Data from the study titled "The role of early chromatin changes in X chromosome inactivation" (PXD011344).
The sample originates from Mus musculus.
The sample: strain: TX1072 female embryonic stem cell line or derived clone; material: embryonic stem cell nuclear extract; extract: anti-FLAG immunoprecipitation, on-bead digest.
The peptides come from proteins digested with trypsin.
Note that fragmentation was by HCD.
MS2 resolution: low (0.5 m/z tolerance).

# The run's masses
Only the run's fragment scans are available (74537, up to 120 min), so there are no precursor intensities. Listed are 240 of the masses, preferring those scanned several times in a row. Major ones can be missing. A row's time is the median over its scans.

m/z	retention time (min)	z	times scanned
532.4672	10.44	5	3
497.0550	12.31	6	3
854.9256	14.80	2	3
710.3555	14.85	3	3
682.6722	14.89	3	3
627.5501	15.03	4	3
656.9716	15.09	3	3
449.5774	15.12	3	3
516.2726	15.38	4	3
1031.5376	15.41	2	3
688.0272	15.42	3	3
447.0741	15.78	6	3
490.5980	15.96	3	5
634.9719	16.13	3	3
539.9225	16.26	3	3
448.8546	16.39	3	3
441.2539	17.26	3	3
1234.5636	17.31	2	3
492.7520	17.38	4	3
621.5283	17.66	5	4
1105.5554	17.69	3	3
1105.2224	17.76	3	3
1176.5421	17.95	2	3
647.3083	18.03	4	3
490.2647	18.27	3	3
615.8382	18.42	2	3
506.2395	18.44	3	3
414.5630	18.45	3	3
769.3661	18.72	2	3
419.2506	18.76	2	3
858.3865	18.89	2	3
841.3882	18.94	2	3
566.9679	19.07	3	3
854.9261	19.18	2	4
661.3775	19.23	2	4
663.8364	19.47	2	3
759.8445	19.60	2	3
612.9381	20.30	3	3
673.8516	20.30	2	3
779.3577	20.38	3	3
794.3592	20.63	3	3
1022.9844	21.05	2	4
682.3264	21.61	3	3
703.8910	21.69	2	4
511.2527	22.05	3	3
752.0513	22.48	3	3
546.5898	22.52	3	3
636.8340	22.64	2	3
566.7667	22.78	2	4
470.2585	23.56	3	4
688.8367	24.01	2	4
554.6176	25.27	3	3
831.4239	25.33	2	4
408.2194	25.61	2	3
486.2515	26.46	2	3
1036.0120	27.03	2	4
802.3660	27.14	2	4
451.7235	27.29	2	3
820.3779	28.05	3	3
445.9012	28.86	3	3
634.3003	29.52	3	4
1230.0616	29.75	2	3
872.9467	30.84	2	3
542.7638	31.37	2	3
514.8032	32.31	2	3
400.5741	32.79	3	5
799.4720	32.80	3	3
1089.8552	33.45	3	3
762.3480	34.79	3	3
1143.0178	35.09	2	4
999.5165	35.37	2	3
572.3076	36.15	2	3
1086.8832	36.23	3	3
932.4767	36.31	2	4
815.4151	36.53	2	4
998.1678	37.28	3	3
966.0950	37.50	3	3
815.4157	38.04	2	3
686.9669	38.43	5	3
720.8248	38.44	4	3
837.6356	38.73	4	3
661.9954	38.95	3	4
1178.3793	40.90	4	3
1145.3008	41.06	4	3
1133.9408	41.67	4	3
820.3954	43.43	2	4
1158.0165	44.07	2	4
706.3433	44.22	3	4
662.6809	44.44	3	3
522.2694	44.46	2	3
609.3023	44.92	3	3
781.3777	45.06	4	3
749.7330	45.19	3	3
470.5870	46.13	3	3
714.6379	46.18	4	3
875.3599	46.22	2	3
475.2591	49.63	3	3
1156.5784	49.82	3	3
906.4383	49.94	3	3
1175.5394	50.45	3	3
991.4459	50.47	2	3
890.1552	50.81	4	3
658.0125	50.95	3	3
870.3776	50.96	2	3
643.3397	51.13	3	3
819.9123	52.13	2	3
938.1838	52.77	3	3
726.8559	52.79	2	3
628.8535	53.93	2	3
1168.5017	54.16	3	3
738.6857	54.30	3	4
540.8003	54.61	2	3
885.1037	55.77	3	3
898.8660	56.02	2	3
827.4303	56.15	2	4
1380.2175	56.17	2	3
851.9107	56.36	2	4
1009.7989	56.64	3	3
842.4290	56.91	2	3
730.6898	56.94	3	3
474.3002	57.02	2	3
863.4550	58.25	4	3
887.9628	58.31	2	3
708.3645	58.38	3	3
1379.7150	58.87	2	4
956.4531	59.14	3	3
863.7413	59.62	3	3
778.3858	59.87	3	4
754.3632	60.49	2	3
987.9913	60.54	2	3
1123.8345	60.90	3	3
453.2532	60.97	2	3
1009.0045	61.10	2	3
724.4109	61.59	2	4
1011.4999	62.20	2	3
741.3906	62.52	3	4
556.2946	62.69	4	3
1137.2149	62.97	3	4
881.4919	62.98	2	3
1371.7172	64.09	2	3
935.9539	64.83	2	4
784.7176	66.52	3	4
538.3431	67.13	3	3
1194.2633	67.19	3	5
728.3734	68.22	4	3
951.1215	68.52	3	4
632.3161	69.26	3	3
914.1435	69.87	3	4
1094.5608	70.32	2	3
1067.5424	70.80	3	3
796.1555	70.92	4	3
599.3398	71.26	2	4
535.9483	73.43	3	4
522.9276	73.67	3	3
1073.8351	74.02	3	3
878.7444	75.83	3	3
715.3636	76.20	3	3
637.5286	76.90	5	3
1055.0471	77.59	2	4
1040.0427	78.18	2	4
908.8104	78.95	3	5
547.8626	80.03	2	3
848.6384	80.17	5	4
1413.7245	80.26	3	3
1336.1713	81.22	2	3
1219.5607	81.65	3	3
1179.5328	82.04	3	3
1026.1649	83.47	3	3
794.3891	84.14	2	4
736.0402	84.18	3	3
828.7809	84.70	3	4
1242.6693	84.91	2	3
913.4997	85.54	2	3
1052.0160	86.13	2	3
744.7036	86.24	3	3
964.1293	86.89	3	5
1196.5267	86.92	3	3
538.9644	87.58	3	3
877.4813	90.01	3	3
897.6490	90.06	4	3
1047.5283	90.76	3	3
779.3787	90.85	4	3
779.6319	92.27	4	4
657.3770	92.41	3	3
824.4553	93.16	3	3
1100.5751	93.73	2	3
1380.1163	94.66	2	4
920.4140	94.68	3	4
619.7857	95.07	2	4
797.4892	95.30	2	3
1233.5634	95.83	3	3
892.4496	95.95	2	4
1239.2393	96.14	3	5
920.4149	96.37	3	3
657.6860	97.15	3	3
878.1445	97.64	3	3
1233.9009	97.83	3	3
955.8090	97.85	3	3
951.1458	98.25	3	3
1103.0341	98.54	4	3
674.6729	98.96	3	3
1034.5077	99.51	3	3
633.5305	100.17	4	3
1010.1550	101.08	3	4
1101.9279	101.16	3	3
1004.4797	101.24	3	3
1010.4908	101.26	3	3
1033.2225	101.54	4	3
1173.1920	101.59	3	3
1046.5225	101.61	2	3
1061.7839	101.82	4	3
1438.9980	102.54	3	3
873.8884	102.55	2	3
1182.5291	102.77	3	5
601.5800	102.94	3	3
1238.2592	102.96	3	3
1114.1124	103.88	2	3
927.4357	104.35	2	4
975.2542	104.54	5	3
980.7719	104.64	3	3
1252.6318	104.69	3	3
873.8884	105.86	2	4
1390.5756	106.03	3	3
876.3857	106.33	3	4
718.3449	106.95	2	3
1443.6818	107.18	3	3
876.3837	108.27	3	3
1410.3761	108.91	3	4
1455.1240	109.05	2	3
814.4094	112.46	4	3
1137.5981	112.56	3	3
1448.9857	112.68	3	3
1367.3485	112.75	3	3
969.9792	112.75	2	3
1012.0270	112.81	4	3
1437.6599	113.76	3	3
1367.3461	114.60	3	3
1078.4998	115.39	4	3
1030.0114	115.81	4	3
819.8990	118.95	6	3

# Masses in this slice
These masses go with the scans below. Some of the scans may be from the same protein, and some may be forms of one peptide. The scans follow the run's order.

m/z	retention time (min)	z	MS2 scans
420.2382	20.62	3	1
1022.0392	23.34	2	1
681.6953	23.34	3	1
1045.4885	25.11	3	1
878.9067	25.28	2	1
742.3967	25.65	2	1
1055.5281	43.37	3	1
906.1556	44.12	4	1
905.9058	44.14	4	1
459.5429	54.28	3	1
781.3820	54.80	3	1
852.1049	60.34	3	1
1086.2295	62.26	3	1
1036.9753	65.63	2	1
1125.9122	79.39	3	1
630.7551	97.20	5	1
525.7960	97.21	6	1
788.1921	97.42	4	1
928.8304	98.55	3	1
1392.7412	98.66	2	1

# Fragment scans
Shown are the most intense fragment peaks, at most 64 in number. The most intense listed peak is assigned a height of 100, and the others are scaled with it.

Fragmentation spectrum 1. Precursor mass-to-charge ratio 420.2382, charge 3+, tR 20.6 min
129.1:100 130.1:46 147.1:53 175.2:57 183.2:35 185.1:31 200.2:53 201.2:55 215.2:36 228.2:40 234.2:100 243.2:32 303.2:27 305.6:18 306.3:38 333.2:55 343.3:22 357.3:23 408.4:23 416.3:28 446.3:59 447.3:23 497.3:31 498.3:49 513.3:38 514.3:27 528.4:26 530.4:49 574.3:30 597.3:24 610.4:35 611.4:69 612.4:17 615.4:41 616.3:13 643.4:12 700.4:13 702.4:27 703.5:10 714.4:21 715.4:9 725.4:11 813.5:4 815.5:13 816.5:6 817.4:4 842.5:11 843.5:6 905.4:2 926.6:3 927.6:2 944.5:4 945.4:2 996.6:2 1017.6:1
Leading candidate: NKNLDEVLVSK
Confidence in the match: 0.99
Also possible: -
Peaks accounted for:
129.1 100 y1-H2O
130.1 46 n/a
147.1 53 y1
175.2 57 n/a
183.2 35 n/a
185.1 31 n/a
200.2 53 n/a
201.2 55 n/a
215.2 36 a2
228.2 40 n/a
234.2 100 y2
243.2 32 b2
303.2 27 n/a
305.6 18 n/a
306.3 38 n/a
333.2 55 y3
343.3 22 n/a
357.3 23 b3
408.4 23 n/a
416.3 28 n/a
446.3 59 y4
447.3 23 y4 isotope
497.3 31 n/a
498.3 49 n/a
513.3 38 b9 2+
514.3 27 n/a
528.4 26 y5-NH3
530.4 49 n/a
574.3 30 n/a
597.3 24 n/a
610.4 35 n/a
611.4 69 n/a
612.4 17 n/a
615.4 41 n/a
616.3 13 n/a
643.4 12 n/a
700.4 13 n/a
702.4 27 n/a
703.5 10 n/a
714.4 21 b6
715.4 9 b6 isotope
725.4 11 n/a
813.5 4 b7
815.5 13 n/a
816.5 6 n/a
817.4 4 n/a
842.5 11 n/a
843.5 6 n/a
905.4 2 n/a
926.6 3 b8
927.6 2 b8 isotope
944.5 4 n/a
945.4 2 n/a
996.6 2 n/a
1017.6 1 n/a

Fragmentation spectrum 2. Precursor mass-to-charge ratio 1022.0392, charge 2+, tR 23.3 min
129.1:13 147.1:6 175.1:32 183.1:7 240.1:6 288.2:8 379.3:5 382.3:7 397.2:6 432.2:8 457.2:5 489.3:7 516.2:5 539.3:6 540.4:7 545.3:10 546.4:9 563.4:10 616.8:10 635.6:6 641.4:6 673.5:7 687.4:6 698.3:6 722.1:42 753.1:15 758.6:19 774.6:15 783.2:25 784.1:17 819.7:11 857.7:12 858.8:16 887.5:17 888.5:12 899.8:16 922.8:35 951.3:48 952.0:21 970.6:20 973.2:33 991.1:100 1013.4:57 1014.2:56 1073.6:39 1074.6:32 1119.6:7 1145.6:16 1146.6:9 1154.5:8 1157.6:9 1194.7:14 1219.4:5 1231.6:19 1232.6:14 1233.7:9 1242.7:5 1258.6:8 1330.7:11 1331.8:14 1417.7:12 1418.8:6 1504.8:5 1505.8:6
Leading candidate: AAGPLESSGKEEITQLKER
Confidence in the match: 0.99
Also possible: -
Peaks accounted for:
129.1 13 n/a
147.1 6 n/a
175.1 32 y1
183.1 7 b3-NH3
240.1 6 n/a
288.2 8 n/a
379.3 5 n/a
382.3 7 a5
397.2 6 n/a
432.2 8 y3
457.2 5 n/a
489.3 7 n/a
516.2 5 n/a
539.3 6 b6
540.4 7 n/a
545.3 10 y4
546.4 9 n/a
563.4 10 n/a
616.8 10 n/a
635.6 6 n/a
641.4 6 n/a
673.5 7 y5
687.4 6 n/a
698.3 6 n/a
722.1 42 n/a
753.1 15 y13 2+
758.6 19 n/a
774.6 15 y6
783.2 25 n/a
784.1 17 n/a
819.7 11 n/a
857.7 12 n/a
858.8 16 n/a
887.5 17 y7
888.5 12 y7 isotope
899.8 16 n/a
922.8 35 y16 2+
951.3 48 y17 2+
952.0 21 n/a
970.6 20 n/a
973.2 33 n/a
991.1 100 n/a
1013.4 57 p-H2O 2+
1014.2 56 n/a
1073.6 39 n/a
1074.6 32 n/a
1119.6 7 n/a
1145.6 16 y9
1146.6 9 y9 isotope
1154.5 8 n/a
1157.6 9 n/a
1194.7 14 n/a
1219.4 5 n/a
1231.6 19 n/a
1232.6 14 n/a
1233.7 9 n/a
1242.7 5 n/a
1258.6 8 n/a
1330.7 11 y11
1331.8 14 n/a
1417.7 12 y12
1418.8 6 y12 isotope
1504.8 5 y13
1505.8 6 n/a

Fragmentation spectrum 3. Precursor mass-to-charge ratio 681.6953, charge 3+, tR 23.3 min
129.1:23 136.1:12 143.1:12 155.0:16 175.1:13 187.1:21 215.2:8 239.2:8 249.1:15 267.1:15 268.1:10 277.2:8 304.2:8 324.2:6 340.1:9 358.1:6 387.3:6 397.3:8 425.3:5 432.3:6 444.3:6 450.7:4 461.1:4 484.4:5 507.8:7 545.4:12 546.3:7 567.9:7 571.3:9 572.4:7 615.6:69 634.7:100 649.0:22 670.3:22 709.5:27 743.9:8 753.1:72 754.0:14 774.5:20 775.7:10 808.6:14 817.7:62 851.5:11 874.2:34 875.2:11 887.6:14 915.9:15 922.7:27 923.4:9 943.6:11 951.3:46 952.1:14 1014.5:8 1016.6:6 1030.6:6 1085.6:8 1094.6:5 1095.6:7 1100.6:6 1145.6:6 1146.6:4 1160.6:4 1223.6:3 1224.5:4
The same neutral mass as scan 2, at another charge and at about the same time. Shared peaks include scan 2's y3, y4, y6, y7, y9, y13 2+, y16 2+ and y17 2+.
Leading candidate: AAGPLESSGKEEITQLKER
Confidence in the match: 0.99
Also possible: -
Peaks accounted for:
129.1 23 n/a
136.1 12 n/a
143.1 12 b2
155.0 16 n/a
175.1 13 y1
187.1 21 n/a
215.2 8 n/a
239.2 8 n/a
249.1 15 n/a
267.1 15 n/a
268.1 10 n/a
277.2 8 n/a
304.2 8 y2
324.2 6 n/a
340.1 9 n/a
358.1 6 n/a
387.3 6 n/a
397.3 8 n/a
425.3 5 y10 3+
432.3 6 y3
444.3 6 n/a
450.7 4 n/a
461.1 4 n/a
484.4 5 n/a
507.8 7 n/a
545.4 12 y4
546.3 7 n/a
567.9 7 n/a
571.3 9 n/a
572.4 7 n/a
615.6 69 y16 3+
634.7 100 y17 3+
649.0 22 n/a
670.3 22 n/a
709.5 27 y12 2+
743.9 8 y13-H2O 2+
753.1 72 y13 2+
754.0 14 n/a
774.5 20 y6
775.7 10 y6 isotope
808.6 14 y14-H2O 2+
817.7 62 y14 2+
851.5 11 n/a
874.2 34 y15 2+
875.2 11 n/a
887.6 14 y7
915.9 15 n/a
922.7 27 y16 2+
923.4 9 n/a
943.6 11 n/a
951.3 46 y17 2+
952.1 14 n/a
1014.5 8 n/a
1016.6 6 y8
1030.6 6 n/a
1085.6 8 n/a
1094.6 5 n/a
1095.6 7 n/a
1100.6 6 n/a
1145.6 6 y9
1146.6 4 y9 isotope
1160.6 4 n/a
1223.6 3 n/a
1224.5 4 n/a

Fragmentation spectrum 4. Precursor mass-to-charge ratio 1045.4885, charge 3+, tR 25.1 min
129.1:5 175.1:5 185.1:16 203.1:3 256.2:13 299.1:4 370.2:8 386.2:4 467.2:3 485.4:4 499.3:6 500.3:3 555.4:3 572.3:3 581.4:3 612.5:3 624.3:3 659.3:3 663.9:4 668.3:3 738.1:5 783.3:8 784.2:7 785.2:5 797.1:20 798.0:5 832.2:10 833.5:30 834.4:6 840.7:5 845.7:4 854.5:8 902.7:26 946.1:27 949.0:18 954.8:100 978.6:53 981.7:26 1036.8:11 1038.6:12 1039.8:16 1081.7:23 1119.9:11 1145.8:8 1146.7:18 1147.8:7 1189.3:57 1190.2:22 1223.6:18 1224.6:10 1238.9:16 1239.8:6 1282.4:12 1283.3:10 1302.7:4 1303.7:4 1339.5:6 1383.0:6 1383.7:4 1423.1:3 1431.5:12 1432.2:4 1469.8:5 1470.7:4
Leading candidate: TTAPSNSVSQSLASPNPGSKPSTAQCASESSR
Confidence in the match: 0.98
Also possible: -
Peaks accounted for:
129.1 5 n/a
175.1 5 n/a
185.1 16 b2-H2O
203.1 3 b2
256.2 13 b3-H2O
299.1 4 n/a
370.2 8 y7 2+
386.2 4 n/a
467.2 3 n/a
485.4 4 n/a
499.3 6 n/a
500.3 3 n/a
555.4 3 n/a
572.3 3 b6
581.4 3 n/a
612.5 3 y12 2+
624.3 3 n/a
659.3 3 b7
663.9 4 n/a
668.3 3 n/a
738.1 5 n/a
783.3 8 n/a
784.2 7 n/a
785.2 5 n/a
797.1 20 y16 2+
798.0 5 n/a
832.2 10 n/a
833.5 30 n/a
834.4 6 n/a
840.7 5 n/a
845.7 4 n/a
854.5 8 n/a
902.7 26 y18 2+
946.1 27 y19 2+
949.0 18 n/a
954.8 100 y29 3+
978.6 53 y30 3+
981.7 26 y20 2+
1036.8 11 n/a
1038.6 12 n/a
1039.8 16 n/a
1081.7 23 y22 2+
1119.9 11 n/a
1145.8 8 y23 2+
1146.7 18 n/a
1147.8 7 n/a
1189.3 57 y24 2+
1190.2 22 n/a
1223.6 18 y12
1224.6 10 y12 isotope
1238.9 16 y25 2+
1239.8 6 n/a
1282.4 12 y26 2+
1283.3 10 n/a
1302.7 4 n/a
1303.7 4 n/a
1339.5 6 n/a
1383.0 6 y28 2+
1383.7 4 n/a
1423.1 3 n/a
1431.5 12 y29 2+
1432.2 4 n/a
1469.8 5 n/a
1470.7 4 n/a

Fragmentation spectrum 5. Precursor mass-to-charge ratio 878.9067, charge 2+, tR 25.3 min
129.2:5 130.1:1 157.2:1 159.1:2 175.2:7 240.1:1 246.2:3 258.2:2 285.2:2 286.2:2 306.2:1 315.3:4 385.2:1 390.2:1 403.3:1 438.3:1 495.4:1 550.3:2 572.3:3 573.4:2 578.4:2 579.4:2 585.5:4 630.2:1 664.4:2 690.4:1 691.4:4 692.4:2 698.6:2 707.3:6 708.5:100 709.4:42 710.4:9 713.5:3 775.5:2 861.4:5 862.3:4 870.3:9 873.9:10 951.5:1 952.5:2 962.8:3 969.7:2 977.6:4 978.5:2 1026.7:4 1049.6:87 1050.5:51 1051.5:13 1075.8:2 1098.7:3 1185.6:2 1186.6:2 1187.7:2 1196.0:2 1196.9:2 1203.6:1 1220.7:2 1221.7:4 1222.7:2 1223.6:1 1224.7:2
Leading candidate: ASRQEYGAADPGFTMR
Confidence in the match: 0.99
Also possible: -
Peaks accounted for:
129.2 5 n/a
130.1 1 n/a
157.2 1 n/a
159.1 2 n/a
175.2 7 y1
240.1 1 n/a
246.2 3 n/a
258.2 2 n/a
285.2 2 n/a
286.2 2 n/a
306.2 1 y2
315.3 4 b3
385.2 1 n/a
390.2 1 n/a
403.3 1 n/a
438.3 1 n/a
495.4 1 n/a
550.3 2 n/a
572.3 3 b5
573.4 2 n/a
578.4 2 n/a
579.4 2 n/a
585.5 4 n/a
630.2 1 n/a
664.4 2 n/a
690.4 1 n/a
691.4 4 y6-NH3
692.4 2 y6-NH3 isotope
698.6 2 n/a
707.3 6 n/a
708.5 100 y6
709.4 42 y6 isotope
710.4 9 n/a
713.5 3 n/a
775.5 2 b7-NH3
861.4 5 n/a
862.3 4 n/a
870.3 9 p-H2O 2+
873.9 10 n/a
951.5 1 n/a
952.5 2 n/a
962.8 3 n/a
969.7 2 n/a
977.6 4 n/a
978.5 2 n/a
1026.7 4 n/a
1049.6 87 b10
1050.5 51 b10 isotope
1051.5 13 n/a
1075.8 2 n/a
1098.7 3 n/a
1185.6 2 n/a
1186.6 2 n/a
1187.7 2 n/a
1196.0 2 n/a
1196.9 2 n/a
1203.6 1 b12
1220.7 2 n/a
1221.7 4 n/a
1222.7 2 n/a
1223.6 1 n/a
1224.7 2 n/a

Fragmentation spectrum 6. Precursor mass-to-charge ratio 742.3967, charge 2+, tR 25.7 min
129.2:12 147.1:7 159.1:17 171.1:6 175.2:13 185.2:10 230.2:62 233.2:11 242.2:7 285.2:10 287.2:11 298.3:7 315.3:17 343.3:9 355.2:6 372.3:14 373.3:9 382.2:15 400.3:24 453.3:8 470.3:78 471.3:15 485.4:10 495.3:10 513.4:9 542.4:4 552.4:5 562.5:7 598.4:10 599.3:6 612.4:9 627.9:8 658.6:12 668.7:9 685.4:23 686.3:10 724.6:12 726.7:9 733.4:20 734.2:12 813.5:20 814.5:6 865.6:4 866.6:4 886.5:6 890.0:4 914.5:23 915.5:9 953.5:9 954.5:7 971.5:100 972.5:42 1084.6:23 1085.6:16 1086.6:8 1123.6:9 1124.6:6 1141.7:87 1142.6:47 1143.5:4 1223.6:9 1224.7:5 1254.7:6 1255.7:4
Leading candidate: TGAIGLGTQSQPPTR
Confidence in the match: 0.99
Also possible: -
Peaks accounted for:
129.2 12 n/a
147.1 7 n/a
159.1 17 b2
171.1 6 n/a
175.2 13 y1
185.2 10 n/a
230.2 62 b3
233.2 11 n/a
242.2 7 n/a
285.2 10 n/a
287.2 11 n/a
298.3 7 n/a
315.3 17 a4
343.3 9 b4
355.2 6 y3-H2O
372.3 14 a5
373.3 9 y3
382.2 15 b5-H2O
400.3 24 b5
453.3 8 y4-NH3
470.3 78 y4
471.3 15 y4 isotope
485.4 10 a6
495.3 10 b6-H2O
513.4 9 b6
542.4 4 a7
552.4 5 b7-H2O
562.5 7 y11-H2O 2+
598.4 10 y5
599.3 6 n/a
612.4 9 n/a
627.9 8 y12 2+
658.6 12 n/a
668.7 9 n/a
685.4 23 y6
686.3 10 y6 isotope
724.6 12 n/a
726.7 9 n/a
733.4 20 p-H2O 2+
734.2 12 n/a
813.5 20 y7
814.5 6 y7 isotope
865.6 4 n/a
866.6 4 n/a
886.5 6 b10
890.0 4 n/a
914.5 23 y8
915.5 9 y8 isotope
953.5 9 y9-H2O
954.5 7 n/a
971.5 100 y9
972.5 42 y9 isotope
1084.6 23 y10
1085.6 16 y10 isotope
1086.6 8 n/a
1123.6 9 y11-H2O
1124.6 6 n/a
1141.7 87 y11
1142.6 47 y11 isotope
1143.5 4 n/a
1223.6 9 n/a
1224.7 5 n/a
1254.7 6 y12
1255.7 4 y12 isotope

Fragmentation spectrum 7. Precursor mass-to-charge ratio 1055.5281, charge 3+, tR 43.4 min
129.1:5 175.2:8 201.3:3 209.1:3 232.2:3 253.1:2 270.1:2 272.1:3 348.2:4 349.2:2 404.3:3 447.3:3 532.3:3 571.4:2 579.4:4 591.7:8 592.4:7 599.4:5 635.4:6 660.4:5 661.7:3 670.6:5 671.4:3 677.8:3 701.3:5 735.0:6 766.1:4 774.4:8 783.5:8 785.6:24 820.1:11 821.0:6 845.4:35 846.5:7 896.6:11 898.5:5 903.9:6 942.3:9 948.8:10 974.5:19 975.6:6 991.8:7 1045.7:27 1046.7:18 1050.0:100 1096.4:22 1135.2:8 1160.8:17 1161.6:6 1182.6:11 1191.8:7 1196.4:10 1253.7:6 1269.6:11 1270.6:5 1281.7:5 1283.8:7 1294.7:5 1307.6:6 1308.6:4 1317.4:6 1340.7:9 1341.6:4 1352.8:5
Leading candidate: IRSIEALLEAGQAQDTQASHAEANQQQTR
Confidence in the match: 0.99
Also possible: -
Peaks accounted for:
129.1 5 n/a
175.2 8 y1
201.3 3 n/a
209.1 3 n/a
232.2 3 n/a
253.1 2 b2-NH3
270.1 2 b2
272.1 3 n/a
348.2 4 n/a
349.2 2 n/a
404.3 3 y3
447.3 3 n/a
532.3 3 y4
571.4 2 a5
579.4 4 n/a
591.7 8 y10 2+
592.4 7 n/a
599.4 5 b5
635.4 6 y11 2+
660.4 5 y5
661.7 3 n/a
670.6 5 n/a
671.4 3 n/a
677.8 3 n/a
701.3 5 n/a
735.0 6 y13 2+
766.1 4 n/a
774.4 8 y6
783.5 8 b7
785.6 24 y14 2+
820.1 11 n/a
821.0 6 n/a
845.4 35 y7
846.5 7 y7 isotope
896.6 11 b8
898.5 5 n/a
903.9 6 n/a
942.3 9 y17 2+
948.8 10 b18 2+
974.5 19 y8
975.6 6 y8 isotope
991.8 7 n/a
1045.7 27 y9
1046.7 18 y9 isotope
1050.0 100 n/a
1096.4 22 b21 2+
1135.2 8 y21 2+
1160.8 17 b22 2+
1161.6 6 n/a
1182.6 11 y10
1191.8 7 y22 2+
1196.4 10 b23 2+
1253.7 6 n/a
1269.6 11 y11
1270.6 5 y11 isotope
1281.7 5 b12
1283.8 7 y24 2+
1294.7 5 n/a
1307.6 6 n/a
1308.6 4 n/a
1317.4 6 b25 2+
1340.7 9 y12
1341.6 4 y12 isotope
1352.8 5 b13

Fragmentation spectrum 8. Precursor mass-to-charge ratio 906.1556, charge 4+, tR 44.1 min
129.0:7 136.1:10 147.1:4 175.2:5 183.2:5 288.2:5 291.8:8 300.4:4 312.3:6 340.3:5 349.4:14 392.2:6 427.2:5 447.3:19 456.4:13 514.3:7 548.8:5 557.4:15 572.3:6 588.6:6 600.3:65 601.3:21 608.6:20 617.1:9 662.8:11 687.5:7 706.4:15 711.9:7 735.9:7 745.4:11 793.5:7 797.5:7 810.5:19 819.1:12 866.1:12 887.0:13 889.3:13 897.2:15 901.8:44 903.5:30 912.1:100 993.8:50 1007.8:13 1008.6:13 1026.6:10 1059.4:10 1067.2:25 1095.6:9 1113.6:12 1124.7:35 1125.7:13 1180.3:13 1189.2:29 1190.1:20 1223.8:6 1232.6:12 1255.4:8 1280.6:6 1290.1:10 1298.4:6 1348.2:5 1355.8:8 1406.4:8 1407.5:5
Leading candidate: RMPSQPLTDSMEDFYPNKNHGPDSGIGSDNGEK as its M+1 isotope
Confidence in the match: 0.75
Also possible: RMPSQPLTDSMEDFYPN[+0.9840]KNHGPDSGIGSDNGEK (0.05); RMPSQPLTDSMEDFYPNKN[+0.9840]HGPDSGIGSDNGEK (0.05)
Peaks accounted for (best match):
129.0 7 n/a
136.1 10 Y immonium
147.1 4 y1
175.2 5 n/a
183.2 5 n/a
288.2 5 b2
291.8 8 n/a
300.4 4 n/a
312.3 6 n/a
340.3 5 n/a
349.4 14 b6 2+
392.2 6 n/a
427.2 5 n/a
447.3 19 y4
456.4 13 b8 2+
514.3 7 n/a
548.8 5 n/a
557.4 15 b10 2+
572.3 6 a5
588.6 6 y12 2+
600.3 65 b5
601.3 21 b5 isotope
608.6 20 y18 3+
617.1 9 n/a
662.8 11 y19 3+
687.5 7 b12 2+
706.4 15 y7
711.9 7 y20 3+
735.9 7 n/a
745.4 11 n/a
793.5 7 b7-NH3
797.5 7 n/a
810.5 19 b7
819.1 12 n/a
866.1 12 y24 3+
887.0 13 b23 3+
889.3 13 n/a
897.2 15 n/a
901.8 44 p-H2O 4+
903.5 30 n/a
912.1 100 y18 2+
993.8 50 y19 2+
1007.8 13 y28 3+
1008.6 13 n/a
1026.6 10 b9
1059.4 10 n/a
1067.2 25 y20 2+
1095.6 9 b10-H2O
1113.6 12 b10
1124.7 35 y21 2+
1125.7 13 n/a
1180.3 13 y22-H2O 2+
1189.2 29 y22 2+
1190.1 20 n/a
1223.8 6 b21 2+
1232.6 12 y13
1255.4 8 n/a
1280.6 6 n/a
1290.1 10 n/a
1298.4 6 y24 2+
1348.2 5 n/a
1355.8 8 y25 2+
1406.4 8 y26 2+
1407.5 5 n/a

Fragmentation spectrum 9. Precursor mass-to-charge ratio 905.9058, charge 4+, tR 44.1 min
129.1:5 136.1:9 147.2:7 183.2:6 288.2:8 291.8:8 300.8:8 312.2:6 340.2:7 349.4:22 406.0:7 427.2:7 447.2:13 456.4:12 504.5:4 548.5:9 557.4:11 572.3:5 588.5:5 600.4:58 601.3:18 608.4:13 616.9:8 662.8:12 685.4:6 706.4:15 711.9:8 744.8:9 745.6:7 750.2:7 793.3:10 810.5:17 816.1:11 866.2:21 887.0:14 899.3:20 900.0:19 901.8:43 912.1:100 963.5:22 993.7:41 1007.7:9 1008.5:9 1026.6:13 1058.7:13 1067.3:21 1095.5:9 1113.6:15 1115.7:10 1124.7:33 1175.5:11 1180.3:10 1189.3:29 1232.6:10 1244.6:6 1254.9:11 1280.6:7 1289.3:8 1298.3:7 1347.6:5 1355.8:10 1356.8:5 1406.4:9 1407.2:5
Leading candidate: RMPSQPLTDSMEDFYPNKNHGPDSGIGSDNGEK
Confidence in the match: 0.99
Also possible: -
Peaks accounted for:
129.1 5 n/a
136.1 9 Y immonium
147.2 7 y1
183.2 6 n/a
288.2 8 b2
291.8 8 n/a
300.8 8 b5 2+
312.2 6 n/a
340.2 7 n/a
349.4 22 b6 2+
406.0 7 b7 2+
427.2 7 n/a
447.2 13 y4
456.4 12 b8 2+
504.5 4 n/a
548.5 9 n/a
557.4 11 b10 2+
572.3 5 a5
588.5 5 y12 2+
600.4 58 b5
601.3 18 b5 isotope
608.4 13 y18 3+
616.9 8 y13 2+
662.8 12 y19 3+
685.4 6 y14 2+
706.4 15 y7
711.9 8 y20 3+
744.8 9 n/a
745.6 7 n/a
750.2 7 y21 3+
793.3 10 y22 3+
810.5 17 b7
816.1 11 b21 3+
866.2 21 n/a
887.0 14 b23 3+
899.3 20 n/a
900.0 19 b15 2+
901.8 43 p-H2O 4+
912.1 100 y18 2+
963.5 22 y10
993.7 41 y19 2+
1007.7 9 n/a
1008.5 9 n/a
1026.6 13 b9
1058.7 13 n/a
1067.3 21 y20 2+
1095.5 9 b10-H2O
1113.6 15 b10
1115.7 10 n/a
1124.7 33 y21 2+
1175.5 11 y12
1180.3 10 y22-H2O 2+
1189.3 29 y22 2+
1232.6 10 y13
1244.6 6 b11
1254.9 11 y23 2+
1280.6 7 n/a
1289.3 8 y24-H2O 2+
1298.3 7 y24 2+
1347.6 5 n/a
1355.8 10 y25 2+
1356.8 5 n/a
1406.4 9 y26 2+
1407.2 5 n/a

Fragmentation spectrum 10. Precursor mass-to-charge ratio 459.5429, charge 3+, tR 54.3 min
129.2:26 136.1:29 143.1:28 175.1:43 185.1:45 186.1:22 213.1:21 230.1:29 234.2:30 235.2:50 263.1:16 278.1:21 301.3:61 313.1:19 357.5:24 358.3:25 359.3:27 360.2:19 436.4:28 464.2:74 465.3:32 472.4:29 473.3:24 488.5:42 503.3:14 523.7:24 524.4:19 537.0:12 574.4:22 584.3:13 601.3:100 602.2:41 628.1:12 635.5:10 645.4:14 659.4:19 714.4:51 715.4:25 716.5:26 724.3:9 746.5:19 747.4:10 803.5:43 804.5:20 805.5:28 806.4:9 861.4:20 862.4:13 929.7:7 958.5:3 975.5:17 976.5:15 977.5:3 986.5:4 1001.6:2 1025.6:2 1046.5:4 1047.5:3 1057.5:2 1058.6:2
Leading candidate: DNTANFLHWCR
Confidence in the match: 0.99
Also possible: -
Peaks accounted for:
129.2 26 n/a
136.1 29 n/a
143.1 28 n/a
175.1 43 y1
185.1 45 n/a
186.1 22 n/a
213.1 21 b2-NH3
230.1 29 b2
234.2 30 n/a
235.2 50 n/a
263.1 16 n/a
278.1 21 y2
301.3 61 y4 2+
313.1 19 b3-H2O
357.5 24 n/a
358.3 25 n/a
359.3 27 n/a
360.2 19 n/a
436.4 28 n/a
464.2 74 y3
465.3 32 y3 isotope
472.4 29 n/a
473.3 24 n/a
488.5 42 y7 2+
503.3 14 n/a
523.7 24 y8 2+
524.4 19 n/a
537.0 12 n/a
574.4 22 y9 2+
584.3 13 y4-NH3
601.3 100 y4
602.2 41 y4 isotope
628.1 12 n/a
635.5 10 n/a
645.4 14 n/a
659.4 19 n/a
714.4 51 y5
715.4 25 y5 isotope
716.5 26 n/a
724.3 9 n/a
746.5 19 n/a
747.4 10 n/a
803.5 43 n/a
804.5 20 n/a
805.5 28 n/a
806.4 9 n/a
861.4 20 y6
862.4 13 y6 isotope
929.7 7 n/a
958.5 3 y7-NH3
975.5 17 y7
976.5 15 n/a
977.5 3 n/a
986.5 4 n/a
1001.6 2 n/a
1025.6 2 n/a
1046.5 4 y8
1047.5 3 y8 isotope
1057.5 2 n/a
1058.6 2 n/a

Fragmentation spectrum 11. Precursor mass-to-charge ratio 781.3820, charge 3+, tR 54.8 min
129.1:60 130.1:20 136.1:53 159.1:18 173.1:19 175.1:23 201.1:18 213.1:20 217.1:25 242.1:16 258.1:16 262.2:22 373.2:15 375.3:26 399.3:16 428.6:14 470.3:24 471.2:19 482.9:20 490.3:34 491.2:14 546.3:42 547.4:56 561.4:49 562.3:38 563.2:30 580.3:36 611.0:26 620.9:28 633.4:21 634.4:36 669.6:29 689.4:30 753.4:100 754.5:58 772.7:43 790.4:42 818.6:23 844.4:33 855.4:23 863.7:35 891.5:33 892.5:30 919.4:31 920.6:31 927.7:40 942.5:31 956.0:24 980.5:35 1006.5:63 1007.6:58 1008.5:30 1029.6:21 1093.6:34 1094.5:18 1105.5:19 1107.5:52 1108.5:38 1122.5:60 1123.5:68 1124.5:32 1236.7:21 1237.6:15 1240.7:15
Leading candidate: LREFPGSGYDLTDTTQADLSR
Confidence in the match: 0.99
Also possible: -
Peaks accounted for:
129.1 60 n/a
130.1 20 n/a
136.1 53 Y immonium
159.1 18 n/a
173.1 19 n/a
175.1 23 y1
201.1 18 n/a
213.1 20 n/a
217.1 25 n/a
242.1 16 n/a
258.1 16 n/a
262.2 22 y2
373.2 15 n/a
375.3 26 y3
399.3 16 b3
428.6 14 n/a
470.3 24 n/a
471.2 19 n/a
482.9 20 n/a
490.3 34 y4
491.2 14 y4 isotope
546.3 42 b4
547.4 56 n/a
561.4 49 y5
562.3 38 n/a
563.2 30 n/a
580.3 36 n/a
611.0 26 y11 2+
620.9 28 n/a
633.4 21 n/a
634.4 36 n/a
669.6 29 n/a
689.4 30 y6
753.4 100 n/a
754.5 58 n/a
772.7 43 n/a
790.4 42 y7
818.6 23 b15-H2O 2+
844.4 33 b8
855.4 23 n/a
863.7 35 n/a
891.5 33 y8
892.5 30 n/a
919.4 31 n/a
920.6 31 n/a
927.7 40 n/a
942.5 31 n/a
956.0 24 n/a
980.5 35 n/a
1006.5 63 y9
1007.6 58 n/a
1008.5 30 n/a
1029.6 21 n/a
1093.6 34 n/a
1094.5 18 n/a
1105.5 19 b10-NH3
1107.5 52 y10
1108.5 38 y10 isotope
1122.5 60 b10
1123.5 68 n/a
1124.5 32 n/a
1236.7 21 n/a
1237.6 15 n/a
1240.7 15 n/a

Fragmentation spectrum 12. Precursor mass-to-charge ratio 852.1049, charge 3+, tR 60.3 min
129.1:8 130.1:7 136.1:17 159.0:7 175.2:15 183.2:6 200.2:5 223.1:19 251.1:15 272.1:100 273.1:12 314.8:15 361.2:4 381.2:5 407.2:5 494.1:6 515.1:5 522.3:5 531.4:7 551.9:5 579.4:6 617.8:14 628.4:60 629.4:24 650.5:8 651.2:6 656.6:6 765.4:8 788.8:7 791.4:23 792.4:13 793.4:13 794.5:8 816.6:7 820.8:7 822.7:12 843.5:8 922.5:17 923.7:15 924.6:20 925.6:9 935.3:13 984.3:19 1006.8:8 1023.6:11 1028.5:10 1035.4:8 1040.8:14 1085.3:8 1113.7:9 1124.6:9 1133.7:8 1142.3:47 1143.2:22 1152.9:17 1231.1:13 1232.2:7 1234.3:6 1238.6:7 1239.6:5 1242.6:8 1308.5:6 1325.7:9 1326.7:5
Leading candidate: HIGVDETYLFESEGLVLHKDPR
Confidence in the match: 0.90
Also possible: -
Peaks accounted for:
129.1 8 n/a
130.1 7 n/a
136.1 17 Y immonium
159.0 7 n/a
175.2 15 y1
183.2 6 n/a
200.2 5 n/a
223.1 19 a2
251.1 15 b2
272.1 100 y2
273.1 12 n/a
314.8 15 n/a
361.2 4 n/a
381.2 5 n/a
407.2 5 b4
494.1 6 n/a
515.1 5 y4
522.3 5 b5
531.4 7 n/a
551.9 5 n/a
579.4 6 n/a
617.8 14 n/a
628.4 60 n/a
629.4 24 n/a
650.5 8 n/a
651.2 6 b6
656.6 6 n/a
765.4 8 y6
788.8 7 n/a
791.4 23 n/a
792.4 13 n/a
793.4 13 n/a
794.5 8 n/a
816.6 7 n/a
820.8 7 n/a
822.7 12 n/a
843.5 8 n/a
922.5 17 n/a
923.7 15 n/a
924.6 20 n/a
925.6 9 n/a
935.3 13 n/a
984.3 19 n/a
1006.8 8 n/a
1023.6 11 n/a
1028.5 10 b9
1035.4 8 n/a
1040.8 14 n/a
1085.3 8 n/a
1113.7 9 n/a
1124.6 9 n/a
1133.7 8 n/a
1142.3 47 b20 2+
1143.2 22 n/a
1152.9 17 y20 2+
1231.1 13 n/a
1232.2 7 n/a
1234.3 6 n/a
1238.6 7 n/a
1239.6 5 n/a
1242.6 8 n/a
1308.5 6 n/a
1325.7 9 n/a
1326.7 5 n/a

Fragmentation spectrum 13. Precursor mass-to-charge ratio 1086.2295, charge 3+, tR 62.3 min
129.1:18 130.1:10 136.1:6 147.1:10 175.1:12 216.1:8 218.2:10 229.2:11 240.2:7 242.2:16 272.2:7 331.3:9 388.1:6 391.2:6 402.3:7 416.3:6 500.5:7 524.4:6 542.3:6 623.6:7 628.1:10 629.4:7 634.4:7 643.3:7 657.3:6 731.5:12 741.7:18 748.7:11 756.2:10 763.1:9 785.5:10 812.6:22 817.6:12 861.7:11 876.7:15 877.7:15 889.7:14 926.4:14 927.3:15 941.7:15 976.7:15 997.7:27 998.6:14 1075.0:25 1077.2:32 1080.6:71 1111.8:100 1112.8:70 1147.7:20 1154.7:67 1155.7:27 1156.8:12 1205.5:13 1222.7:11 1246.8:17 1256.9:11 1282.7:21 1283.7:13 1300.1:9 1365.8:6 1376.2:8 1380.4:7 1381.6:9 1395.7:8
Leading candidate: LQQENSILRDALNQATSQVESKQNTELAK
Confidence in the match: 0.99
Also possible: -
Peaks accounted for:
129.1 18 y1-H2O
130.1 10 n/a
136.1 6 n/a
147.1 10 y1
175.1 12 n/a
216.1 8 n/a
218.2 10 y2
229.2 11 n/a
240.2 7 n/a
242.2 16 b2
272.2 7 n/a
331.3 9 y3
388.1 6 n/a
391.2 6 n/a
402.3 7 y7 2+
416.3 6 n/a
500.5 7 n/a
524.4 6 n/a
542.3 6 n/a
623.6 7 n/a
628.1 10 n/a
629.4 7 n/a
634.4 7 n/a
643.3 7 n/a
657.3 6 n/a
731.5 12 y13 2+
741.7 18 n/a
748.7 11 b13 2+
756.2 10 n/a
763.1 9 n/a
785.5 10 y7-H2O or a7
812.6 22 b14 2+
817.6 12 y15 2+
861.7 11 b23 3+
876.7 15 n/a
877.7 15 n/a
889.7 14 b16-H2O 2+
926.4 14 b8
927.3 15 n/a
941.7 15 n/a
976.7 15 n/a
997.7 27 n/a
998.6 14 n/a
1075.0 25 n/a
1077.2 32 n/a
1080.6 71 p-H2O 3+
1111.8 100 n/a
1112.8 70 n/a
1147.7 20 y10
1154.7 67 b21-H2O 2+
1155.7 27 n/a
1156.8 12 n/a
1205.5 13 n/a
1222.7 11 y22 2+
1246.8 17 y11
1256.9 11 n/a
1282.7 21 b23-H2O 2+
1283.7 13 n/a
1300.1 9 n/a
1365.8 6 n/a
1376.2 8 n/a
1380.4 7 n/a
1381.6 9 n/a
1395.7 8 n/a

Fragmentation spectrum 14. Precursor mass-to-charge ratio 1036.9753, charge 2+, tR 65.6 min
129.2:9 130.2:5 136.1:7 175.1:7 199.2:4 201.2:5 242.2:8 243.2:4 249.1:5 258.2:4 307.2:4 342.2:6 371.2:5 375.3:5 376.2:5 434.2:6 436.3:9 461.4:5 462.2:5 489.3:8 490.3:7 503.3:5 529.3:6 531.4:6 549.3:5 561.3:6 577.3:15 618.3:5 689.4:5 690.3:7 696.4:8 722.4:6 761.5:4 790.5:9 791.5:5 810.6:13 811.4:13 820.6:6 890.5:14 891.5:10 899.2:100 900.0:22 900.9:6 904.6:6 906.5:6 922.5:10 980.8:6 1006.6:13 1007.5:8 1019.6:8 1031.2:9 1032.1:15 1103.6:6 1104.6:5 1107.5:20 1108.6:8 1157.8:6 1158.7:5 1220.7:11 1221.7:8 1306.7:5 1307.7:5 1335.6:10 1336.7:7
Against scan 11, this peptide measures about 269.19 Da lighter. Shared peaks include scan 11's y1, y3, y5, y6, y7, y8, y9 and y10.
Leading candidate: EFPGSGYDLTDTTQADLSR
Confidence in the match: 0.99
Also possible: -
Peaks accounted for:
129.2 9 n/a
130.2 5 n/a
136.1 7 Y immonium
175.1 7 y1
199.2 4 n/a
201.2 5 n/a
242.2 8 n/a
243.2 4 n/a
249.1 5 a2
258.2 4 n/a
307.2 4 n/a
342.2 6 n/a
371.2 5 n/a
375.3 5 y3
376.2 5 n/a
434.2 6 n/a
436.3 9 n/a
461.4 5 n/a
462.2 5 n/a
489.3 8 n/a
490.3 7 n/a
503.3 5 n/a
529.3 6 n/a
531.4 6 n/a
549.3 5 n/a
561.3 6 y5
577.3 15 n/a
618.3 5 n/a
689.4 5 y6
690.3 7 n/a
696.4 8 n/a
722.4 6 n/a
761.5 4 n/a
790.5 9 y7
791.5 5 y7 isotope
810.6 13 n/a
811.4 13 n/a
820.6 6 n/a
890.5 14 n/a
891.5 10 y8
899.2 100 y17 2+
900.0 22 n/a
900.9 6 n/a
904.6 6 n/a
906.5 6 n/a
922.5 10 n/a
980.8 6 n/a
1006.6 13 y9
1007.5 8 y9 isotope
1019.6 8 n/a
1031.2 9 n/a
1032.1 15 n/a
1103.6 6 n/a
1104.6 5 n/a
1107.5 20 y10
1108.6 8 y10 isotope
1157.8 6 n/a
1158.7 5 n/a
1220.7 11 y11
1221.7 8 y11 isotope
1306.7 5 n/a
1307.7 5 n/a
1335.6 10 y12
1336.7 7 y12 isotope

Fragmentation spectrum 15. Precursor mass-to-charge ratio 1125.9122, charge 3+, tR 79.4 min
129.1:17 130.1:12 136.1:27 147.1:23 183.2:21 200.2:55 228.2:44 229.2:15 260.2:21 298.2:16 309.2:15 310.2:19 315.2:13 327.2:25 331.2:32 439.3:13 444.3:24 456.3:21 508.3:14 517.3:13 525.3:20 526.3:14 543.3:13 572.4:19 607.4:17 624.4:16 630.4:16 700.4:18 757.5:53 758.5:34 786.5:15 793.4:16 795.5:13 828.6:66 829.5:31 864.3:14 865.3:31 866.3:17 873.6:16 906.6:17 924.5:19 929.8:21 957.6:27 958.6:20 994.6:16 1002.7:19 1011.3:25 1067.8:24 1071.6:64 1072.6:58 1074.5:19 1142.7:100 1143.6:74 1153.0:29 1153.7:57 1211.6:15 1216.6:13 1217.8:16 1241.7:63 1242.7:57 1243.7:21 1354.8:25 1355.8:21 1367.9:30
Leading candidate: QVVESVGNQMGVGKESDIYIVAN[+0.9840]EAGQQLALK
Confidence in the match: 0.35
Also possible: QVVESVGNQMGVGKESDIYIVANEAGQQLALK as its M+1 isotope (0.20); QVVESVGNQ[+0.9840]MGVGKESDIYIVANEAGQQLALK (0.15); QVVESVGN[+0.9840]QMGVGKESDIYIVANEAGQQLALK (0.10)
Peaks accounted for (best match):
129.1 17 y1-H2O
130.1 12 n/a
136.1 27 Y immonium
147.1 23 y1
183.2 21 n/a
200.2 55 a2
228.2 44 b2
229.2 15 n/a
260.2 21 y2
298.2 16 n/a
309.2 15 b3-H2O
310.2 19 b3-NH3
315.2 13 n/a
327.2 25 b3
331.2 32 y3
439.3 13 b4-NH3
444.3 24 y4
456.3 21 b4
508.3 14 n/a
517.3 13 n/a
525.3 20 b5-H2O
526.3 14 n/a
543.3 13 b5
572.4 19 y5
607.4 17 n/a
624.4 16 b6-H2O
630.4 16 n/a
700.4 18 y6
757.5 53 y7
758.5 34 y7 isotope
786.5 15 n/a
793.4 16 n/a
795.5 13 b8-H2O
828.6 66 y8
829.5 31 y8 isotope
864.3 14 n/a
865.3 31 n/a
866.3 17 n/a
873.6 16 n/a
906.6 17 n/a
924.5 19 b9-NH3
929.8 21 b18 2+
957.6 27 y9
958.6 20 y9 isotope
994.6 16 n/a
1002.7 19 n/a
1011.3 25 n/a
1067.8 24 b20 2+
1071.6 64 n/a
1072.6 58 n/a
1074.5 19 y20 2+
1142.7 100 n/a
1143.6 74 y11
1153.0 29 y22 2+ or b22 2+
1153.7 57 n/a
1211.6 15 b12-NH3
1216.6 13 n/a
1217.8 16 n/a
1241.7 63 n/a
1242.7 57 y12
1243.7 21 y12 isotope
1354.8 25 n/a
1355.8 21 y13
1367.9 30 y26 2+

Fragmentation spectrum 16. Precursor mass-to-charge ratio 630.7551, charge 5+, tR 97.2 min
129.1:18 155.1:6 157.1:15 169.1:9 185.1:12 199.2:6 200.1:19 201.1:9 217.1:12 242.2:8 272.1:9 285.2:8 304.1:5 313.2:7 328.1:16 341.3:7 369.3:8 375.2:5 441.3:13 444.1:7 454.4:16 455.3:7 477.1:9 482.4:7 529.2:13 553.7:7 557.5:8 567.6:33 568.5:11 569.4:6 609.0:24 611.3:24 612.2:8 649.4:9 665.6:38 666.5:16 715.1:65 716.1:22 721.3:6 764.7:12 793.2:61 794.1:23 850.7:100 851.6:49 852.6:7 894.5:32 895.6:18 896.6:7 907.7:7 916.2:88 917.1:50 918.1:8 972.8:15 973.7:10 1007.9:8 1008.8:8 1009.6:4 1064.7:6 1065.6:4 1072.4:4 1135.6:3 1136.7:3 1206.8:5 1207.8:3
Leading candidate: LKVILPDDIGAALMDGVVLCHLANHIRPR
Confidence in the match: 0.99
Also possible: -
Peaks accounted for:
129.1 18 n/a
155.1 6 n/a
157.1 15 y1-H2O
169.1 9 n/a
185.1 12 n/a
199.2 6 n/a
200.1 19 n/a
201.1 9 n/a
217.1 12 n/a
242.2 8 b2
272.1 9 y2
285.2 8 n/a
304.1 5 n/a
313.2 7 a3
328.1 16 n/a
341.3 7 b3
369.3 8 n/a
375.2 5 n/a
441.3 13 n/a
444.1 7 n/a
454.4 16 b4
455.3 7 n/a
477.1 9 n/a
482.4 7 n/a
529.2 13 y14 3+
553.7 7 n/a
557.5 8 y9 2+
567.6 33 b5 or y15 3+
568.5 11 n/a
569.4 6 n/a
609.0 24 y10 2+
611.3 24 y16 3+
612.2 8 n/a
649.4 9 n/a
665.6 38 y11 2+
666.5 16 n/a
715.1 65 y12 2+ or y20 3+
716.1 22 n/a
721.3 6 n/a
764.7 12 y13 2+
793.2 61 y14 2+
794.1 23 n/a
850.7 100 y15 2+
851.6 49 n/a
852.6 7 n/a
894.5 32 b8
895.6 18 b8 isotope
896.6 7 n/a
907.7 7 n/a
916.2 88 y16 2+
917.1 50 n/a
918.1 8 n/a
972.8 15 y17 2+
973.7 10 n/a
1007.9 8 y18 2+ or b9
1008.8 8 n/a
1009.6 4 n/a
1064.7 6 b10
1065.6 4 b10 isotope
1072.4 4 y20 2+
1135.6 3 b11
1136.7 3 n/a
1206.8 5 b12
1207.8 3 b12 isotope

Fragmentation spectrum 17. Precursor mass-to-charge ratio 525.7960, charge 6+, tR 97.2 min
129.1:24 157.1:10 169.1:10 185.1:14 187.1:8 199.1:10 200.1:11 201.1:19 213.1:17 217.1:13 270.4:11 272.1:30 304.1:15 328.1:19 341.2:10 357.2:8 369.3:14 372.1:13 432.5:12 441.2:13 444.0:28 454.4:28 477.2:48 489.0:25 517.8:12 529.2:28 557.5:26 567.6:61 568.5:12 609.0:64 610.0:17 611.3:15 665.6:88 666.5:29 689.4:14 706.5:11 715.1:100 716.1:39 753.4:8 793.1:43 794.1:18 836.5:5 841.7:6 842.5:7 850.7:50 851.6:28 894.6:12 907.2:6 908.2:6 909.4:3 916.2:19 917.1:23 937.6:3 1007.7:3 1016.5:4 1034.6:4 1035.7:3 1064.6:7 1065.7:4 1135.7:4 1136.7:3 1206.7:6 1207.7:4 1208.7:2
Same neutral mass as scan 16, at another charge and at about the same time. The peaks in common include that scan's y9 2+, y10 2+, y11 2+, y14 2+, y14 3+, y15 2+, y16 2+ and y16 3+.
Leading candidate: LKVILPDDIGAALMDGVVLCHLANHIRPR
Confidence in the match: 0.98
Also possible: -
Peaks accounted for:
129.1 24 n/a
157.1 10 y1-H2O
169.1 10 n/a
185.1 14 n/a
187.1 8 n/a
199.1 10 n/a
200.1 11 n/a
201.1 19 n/a
213.1 17 n/a
217.1 13 n/a
270.4 11 n/a
272.1 30 y2
304.1 15 n/a
328.1 19 n/a
341.2 10 b3
357.2 8 n/a
369.3 14 n/a
372.1 13 n/a
432.5 12 y7 2+
441.2 13 n/a
444.0 28 n/a
454.4 28 b4
477.2 48 n/a
489.0 25 y8 2+
517.8 12 n/a
529.2 28 y14 3+
557.5 26 y9 2+
567.6 61 b5 or y15 3+
568.5 12 n/a
609.0 64 y10 2+
610.0 17 n/a
611.3 15 y16 3+
665.6 88 y11 2+
666.5 29 n/a
689.4 14 n/a
706.5 11 n/a
715.1 100 y12 2+ or y20 3+
716.1 39 n/a
753.4 8 n/a
793.1 43 y14 2+
794.1 18 n/a
836.5 5 n/a
841.7 6 n/a
842.5 7 n/a
850.7 50 y15 2+
851.6 28 n/a
894.6 12 b8
907.2 6 y16-H2O 2+
908.2 6 n/a
909.4 3 n/a
916.2 19 y16 2+
917.1 23 n/a
937.6 3 y26 3+
1007.7 3 b9
1016.5 4 n/a
1034.6 4 y19-H2O 2+
1035.7 3 n/a
1064.6 7 b10
1065.7 4 b10 isotope
1135.7 4 b11
1136.7 3 b11 isotope
1206.7 6 b12
1207.7 4 b12 isotope
1208.7 2 n/a

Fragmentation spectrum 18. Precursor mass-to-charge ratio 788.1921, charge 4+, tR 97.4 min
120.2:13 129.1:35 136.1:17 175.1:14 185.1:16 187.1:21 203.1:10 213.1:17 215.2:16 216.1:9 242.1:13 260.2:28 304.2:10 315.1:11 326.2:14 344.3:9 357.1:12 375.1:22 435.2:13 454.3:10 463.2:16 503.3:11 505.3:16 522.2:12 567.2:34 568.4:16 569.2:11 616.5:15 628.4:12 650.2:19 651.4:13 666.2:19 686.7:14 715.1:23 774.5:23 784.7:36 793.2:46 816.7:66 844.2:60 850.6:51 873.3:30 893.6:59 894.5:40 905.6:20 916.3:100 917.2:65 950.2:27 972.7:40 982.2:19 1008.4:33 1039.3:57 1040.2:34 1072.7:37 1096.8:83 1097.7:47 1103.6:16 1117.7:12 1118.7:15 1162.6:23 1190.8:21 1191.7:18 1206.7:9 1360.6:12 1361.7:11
The same neutral mass as scan 16, at another charge and at about the same time. Recurring here: scan 16's b2, b4, b12, y14 2+, y15 2+, y16 2+ and y17 2+.
Leading candidate: LKVILPDDIGAALMDGVVLCHLANHIRPR
Confidence in the match: 0.99
Also possible: -
Peaks accounted for:
120.2 13 n/a
129.1 35 n/a
136.1 17 n/a
175.1 14 y1
185.1 16 n/a
187.1 21 n/a
203.1 10 n/a
213.1 17 n/a
215.2 16 n/a
216.1 9 n/a
242.1 13 b2
260.2 28 n/a
304.2 10 n/a
315.1 11 n/a
326.2 14 n/a
344.3 9 n/a
357.1 12 n/a
375.1 22 n/a
435.2 13 n/a
454.3 10 b4
463.2 16 n/a
503.3 11 n/a
505.3 16 n/a
522.2 12 n/a
567.2 34 b5 or y15 3+
568.4 16 n/a
569.2 11 n/a
616.5 15 n/a
628.4 12 n/a
650.2 19 n/a
651.4 13 n/a
666.2 19 n/a
686.7 14 n/a
715.1 23 y12 2+ or y20 3+
774.5 23 y6-H2O or b15-H2O 2+
784.7 36 n/a
793.2 46 y14 2+
816.7 66 n/a
844.2 60 n/a
850.6 51 y15 2+
873.3 30 n/a
893.6 59 n/a
894.5 40 n/a
905.6 20 n/a
916.3 100 y16 2+
917.2 65 n/a
950.2 27 n/a
972.7 40 y17 2+
982.2 19 n/a
1008.4 33 y18 2+
1039.3 57 n/a
1040.2 34 n/a
1072.7 37 n/a
1096.8 83 n/a
1097.7 47 n/a
1103.6 16 n/a
1117.7 12 b11-H2O
1118.7 15 b11-NH3
1162.6 23 n/a
1190.8 21 n/a
1191.7 18 n/a
1206.7 9 b12
1360.6 12 n/a
1361.7 11 n/a

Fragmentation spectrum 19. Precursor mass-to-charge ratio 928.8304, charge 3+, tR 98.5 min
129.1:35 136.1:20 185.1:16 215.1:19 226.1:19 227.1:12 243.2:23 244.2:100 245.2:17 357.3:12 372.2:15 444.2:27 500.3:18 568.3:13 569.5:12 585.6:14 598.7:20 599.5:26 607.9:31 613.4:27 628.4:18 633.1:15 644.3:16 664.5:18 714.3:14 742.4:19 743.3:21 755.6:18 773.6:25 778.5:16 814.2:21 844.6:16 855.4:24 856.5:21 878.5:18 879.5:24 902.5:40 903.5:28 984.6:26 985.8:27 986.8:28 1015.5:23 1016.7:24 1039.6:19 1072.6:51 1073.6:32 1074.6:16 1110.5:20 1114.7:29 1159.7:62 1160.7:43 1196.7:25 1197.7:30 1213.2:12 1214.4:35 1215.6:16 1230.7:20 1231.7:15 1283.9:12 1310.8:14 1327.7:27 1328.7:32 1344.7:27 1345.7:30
Leading candidate: LEKEIELEETLLNASGLEESISIPK
Confidence in the match: 0.99
Also possible: -
Peaks accounted for:
129.1 35 y1-H2O
136.1 20 n/a
185.1 16 n/a
215.1 19 a2
226.1 19 y2-H2O or b2-NH3
227.1 12 n/a
243.2 23 b2
244.2 100 y2
245.2 17 n/a
357.3 12 y3
372.2 15 n/a
444.2 27 y4
500.3 18 b4
568.3 13 n/a
569.5 12 n/a
585.6 14 n/a
598.7 20 n/a
599.5 26 n/a
607.9 31 b10 2+
613.4 27 b5
628.4 18 n/a
633.1 15 n/a
644.3 16 y6
664.5 18 b11 2+ or y13-NH3 2+
714.3 14 n/a
742.4 19 b6
743.3 21 n/a
755.6 18 n/a
773.6 25 y7
778.5 16 n/a
814.2 21 n/a
844.6 16 n/a
855.4 24 b7
856.5 21 n/a
878.5 18 n/a
879.5 24 n/a
902.5 40 y8
903.5 28 y8 isotope
984.6 26 b8
985.8 27 n/a
986.8 28 n/a
1015.5 23 y9
1016.7 24 n/a
1039.6 19 n/a
1072.6 51 y10
1073.6 32 y10 isotope
1074.6 16 n/a
1110.5 20 n/a
1114.7 29 b20 2+
1159.7 62 y11
1160.7 43 y11 isotope
1196.7 25 b10-H2O
1197.7 30 n/a
1213.2 12 n/a
1214.4 35 b22 2+
1215.6 16 n/a
1230.7 20 y12
1231.7 15 y12 isotope
1283.9 12 n/a
1310.8 14 n/a
1327.7 27 b11
1328.7 32 n/a
1344.7 27 y13
1345.7 30 n/a

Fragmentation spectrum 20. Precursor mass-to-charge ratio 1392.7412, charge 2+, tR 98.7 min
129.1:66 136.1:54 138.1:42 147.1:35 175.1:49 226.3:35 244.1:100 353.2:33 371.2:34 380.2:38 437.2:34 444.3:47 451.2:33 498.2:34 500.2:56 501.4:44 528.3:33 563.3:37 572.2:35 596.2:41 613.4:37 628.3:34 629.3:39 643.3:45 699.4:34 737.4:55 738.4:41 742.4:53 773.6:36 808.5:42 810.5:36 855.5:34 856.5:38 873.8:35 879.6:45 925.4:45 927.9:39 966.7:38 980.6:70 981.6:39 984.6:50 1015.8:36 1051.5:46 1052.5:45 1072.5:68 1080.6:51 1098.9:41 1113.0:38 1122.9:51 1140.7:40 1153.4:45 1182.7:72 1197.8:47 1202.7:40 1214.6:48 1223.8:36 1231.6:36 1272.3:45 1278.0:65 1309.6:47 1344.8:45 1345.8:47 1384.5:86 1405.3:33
The same neutral mass as scan 19, at another charge and at about the same time. Shared peaks include scan 19's b5, b6, b7, b8, y2, y4, y10 and y13.
Leading candidate: LEKEIELEETLLNASGLEESISIPK
Confidence in the match: 0.99
Also possible: -
Peaks accounted for:
129.1 66 n/a
136.1 54 n/a
138.1 42 n/a
147.1 35 y1
175.1 49 n/a
226.3 35 n/a
244.1 100 y2
353.2 33 b3-H2O
371.2 34 b3
380.2 38 n/a
437.2 34 n/a
444.3 47 y4
451.2 33 n/a
498.2 34 n/a
500.2 56 b4
501.4 44 n/a
528.3 33 n/a
563.3 37 n/a
572.2 35 n/a
596.2 41 n/a
613.4 37 b5
628.3 34 n/a
629.3 39 n/a
643.3 45 n/a
699.4 34 n/a
737.4 55 n/a
738.4 41 n/a
742.4 53 b6
773.6 36 n/a
808.5 42 n/a
810.5 36 n/a
855.5 34 b7
856.5 38 n/a
873.8 35 n/a
879.6 45 n/a
925.4 45 n/a
927.9 39 n/a
966.7 38 n/a
980.6 70 n/a
981.6 39 n/a
984.6 50 b8
1015.8 36 n/a
1051.5 46 n/a
1052.5 45 n/a
1072.5 68 y10
1080.6 51 n/a
1098.9 41 n/a
1113.0 38 n/a
1122.9 51 n/a
1140.7 40 n/a
1153.4 45 n/a
1182.7 72 n/a
1197.8 47 n/a
1202.7 40 n/a
1214.6 48 b10
1223.8 36 n/a
1231.6 36 n/a
1272.3 45 n/a
1278.0 65 n/a
1309.6 47 b11-H2O
1344.8 45 y13
1345.8 47 y13 isotope
1384.5 86 n/a
1405.3 33 n/a

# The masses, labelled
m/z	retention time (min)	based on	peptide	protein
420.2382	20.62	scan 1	NKNLDEVLVSK	a variant or close relative of Rex2
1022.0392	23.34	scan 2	AAGPLESSGKEEITQLKER	Rrbp1
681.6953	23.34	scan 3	AAGPLESSGKEEITQLKER	Rrbp1
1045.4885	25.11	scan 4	TTAPSNSVSQSLASPNPGSKPSTAQCASESSR	Gas2l3
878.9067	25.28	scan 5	ASRQEYGAADPGFTMR	Lrch2
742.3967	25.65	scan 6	TGAIGLGTQSQPPTR	Gas2l3
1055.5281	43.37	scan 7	IRSIEALLEAGQAQDTQASHAEANQQQTR	Rrbp1
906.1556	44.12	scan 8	RMPSQPLTDSMEDFYPNKNHGPDSGIGSDNGEK as its M+1 isotope (modification uncertain)	Lrch2
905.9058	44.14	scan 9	RMPSQPLTDSMEDFYPNKNHGPDSGIGSDNGEK	Lrch2
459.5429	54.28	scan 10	DNTANFLHWCR	Gas2l3
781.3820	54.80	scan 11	LREFPGSGYDLTDTTQADLSR	Lrch2
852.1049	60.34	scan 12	HIGVDETYLFESEGLVLHKDPR	Gas2l3
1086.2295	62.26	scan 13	LQQENSILRDALNQATSQVESKQNTELAK	Rrbp1
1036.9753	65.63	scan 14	EFPGSGYDLTDTTQADLSR	Lrch2
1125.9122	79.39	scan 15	QVVESVGNQMGVGKESDIYIVAN[+0.9840]EAGQQLALK (only a guess)	Riok2, if the peptide is right
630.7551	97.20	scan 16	LKVILPDDIGAALMDGVVLCHLANHIRPR	Lrch2
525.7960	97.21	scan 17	LKVILPDDIGAALMDGVVLCHLANHIRPR	Lrch2
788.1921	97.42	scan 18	LKVILPDDIGAALMDGVVLCHLANHIRPR	Lrch2
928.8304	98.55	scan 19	LEKEIELEETLLNASGLEESISIPK	Gas2l3
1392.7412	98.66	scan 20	LEKEIELEETLLNASGLEESISIPK	Gas2l3

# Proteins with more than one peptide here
- Scans 2, 3, 7 and 13: 3 peptides of Ribosome-binding protein 1 (Rrbp1, Q99PL5). These scans cover residues 1001-1029, 1160-1188 and 1529-1547 of its 1605 residues.
- Scans 4, 6, 10, 12, 19 and 20: 5 peptides of GAS2-like protein 3 (Gas2l3, Q3UWW6). These scans cover residues 125-157, 183-207, 396-427 and 517-531 of its 683 residues.
- Scans 5, 8, 9, 11, 14, 16, 17 and 18: 5 peptides of Leucine-rich repeat and calponin homology domain-containing protein 2 (Lrch2, Q3UMG5). These scans cover residues 108-128, 332-364, 629-644 and 668-696 of its 773 residues.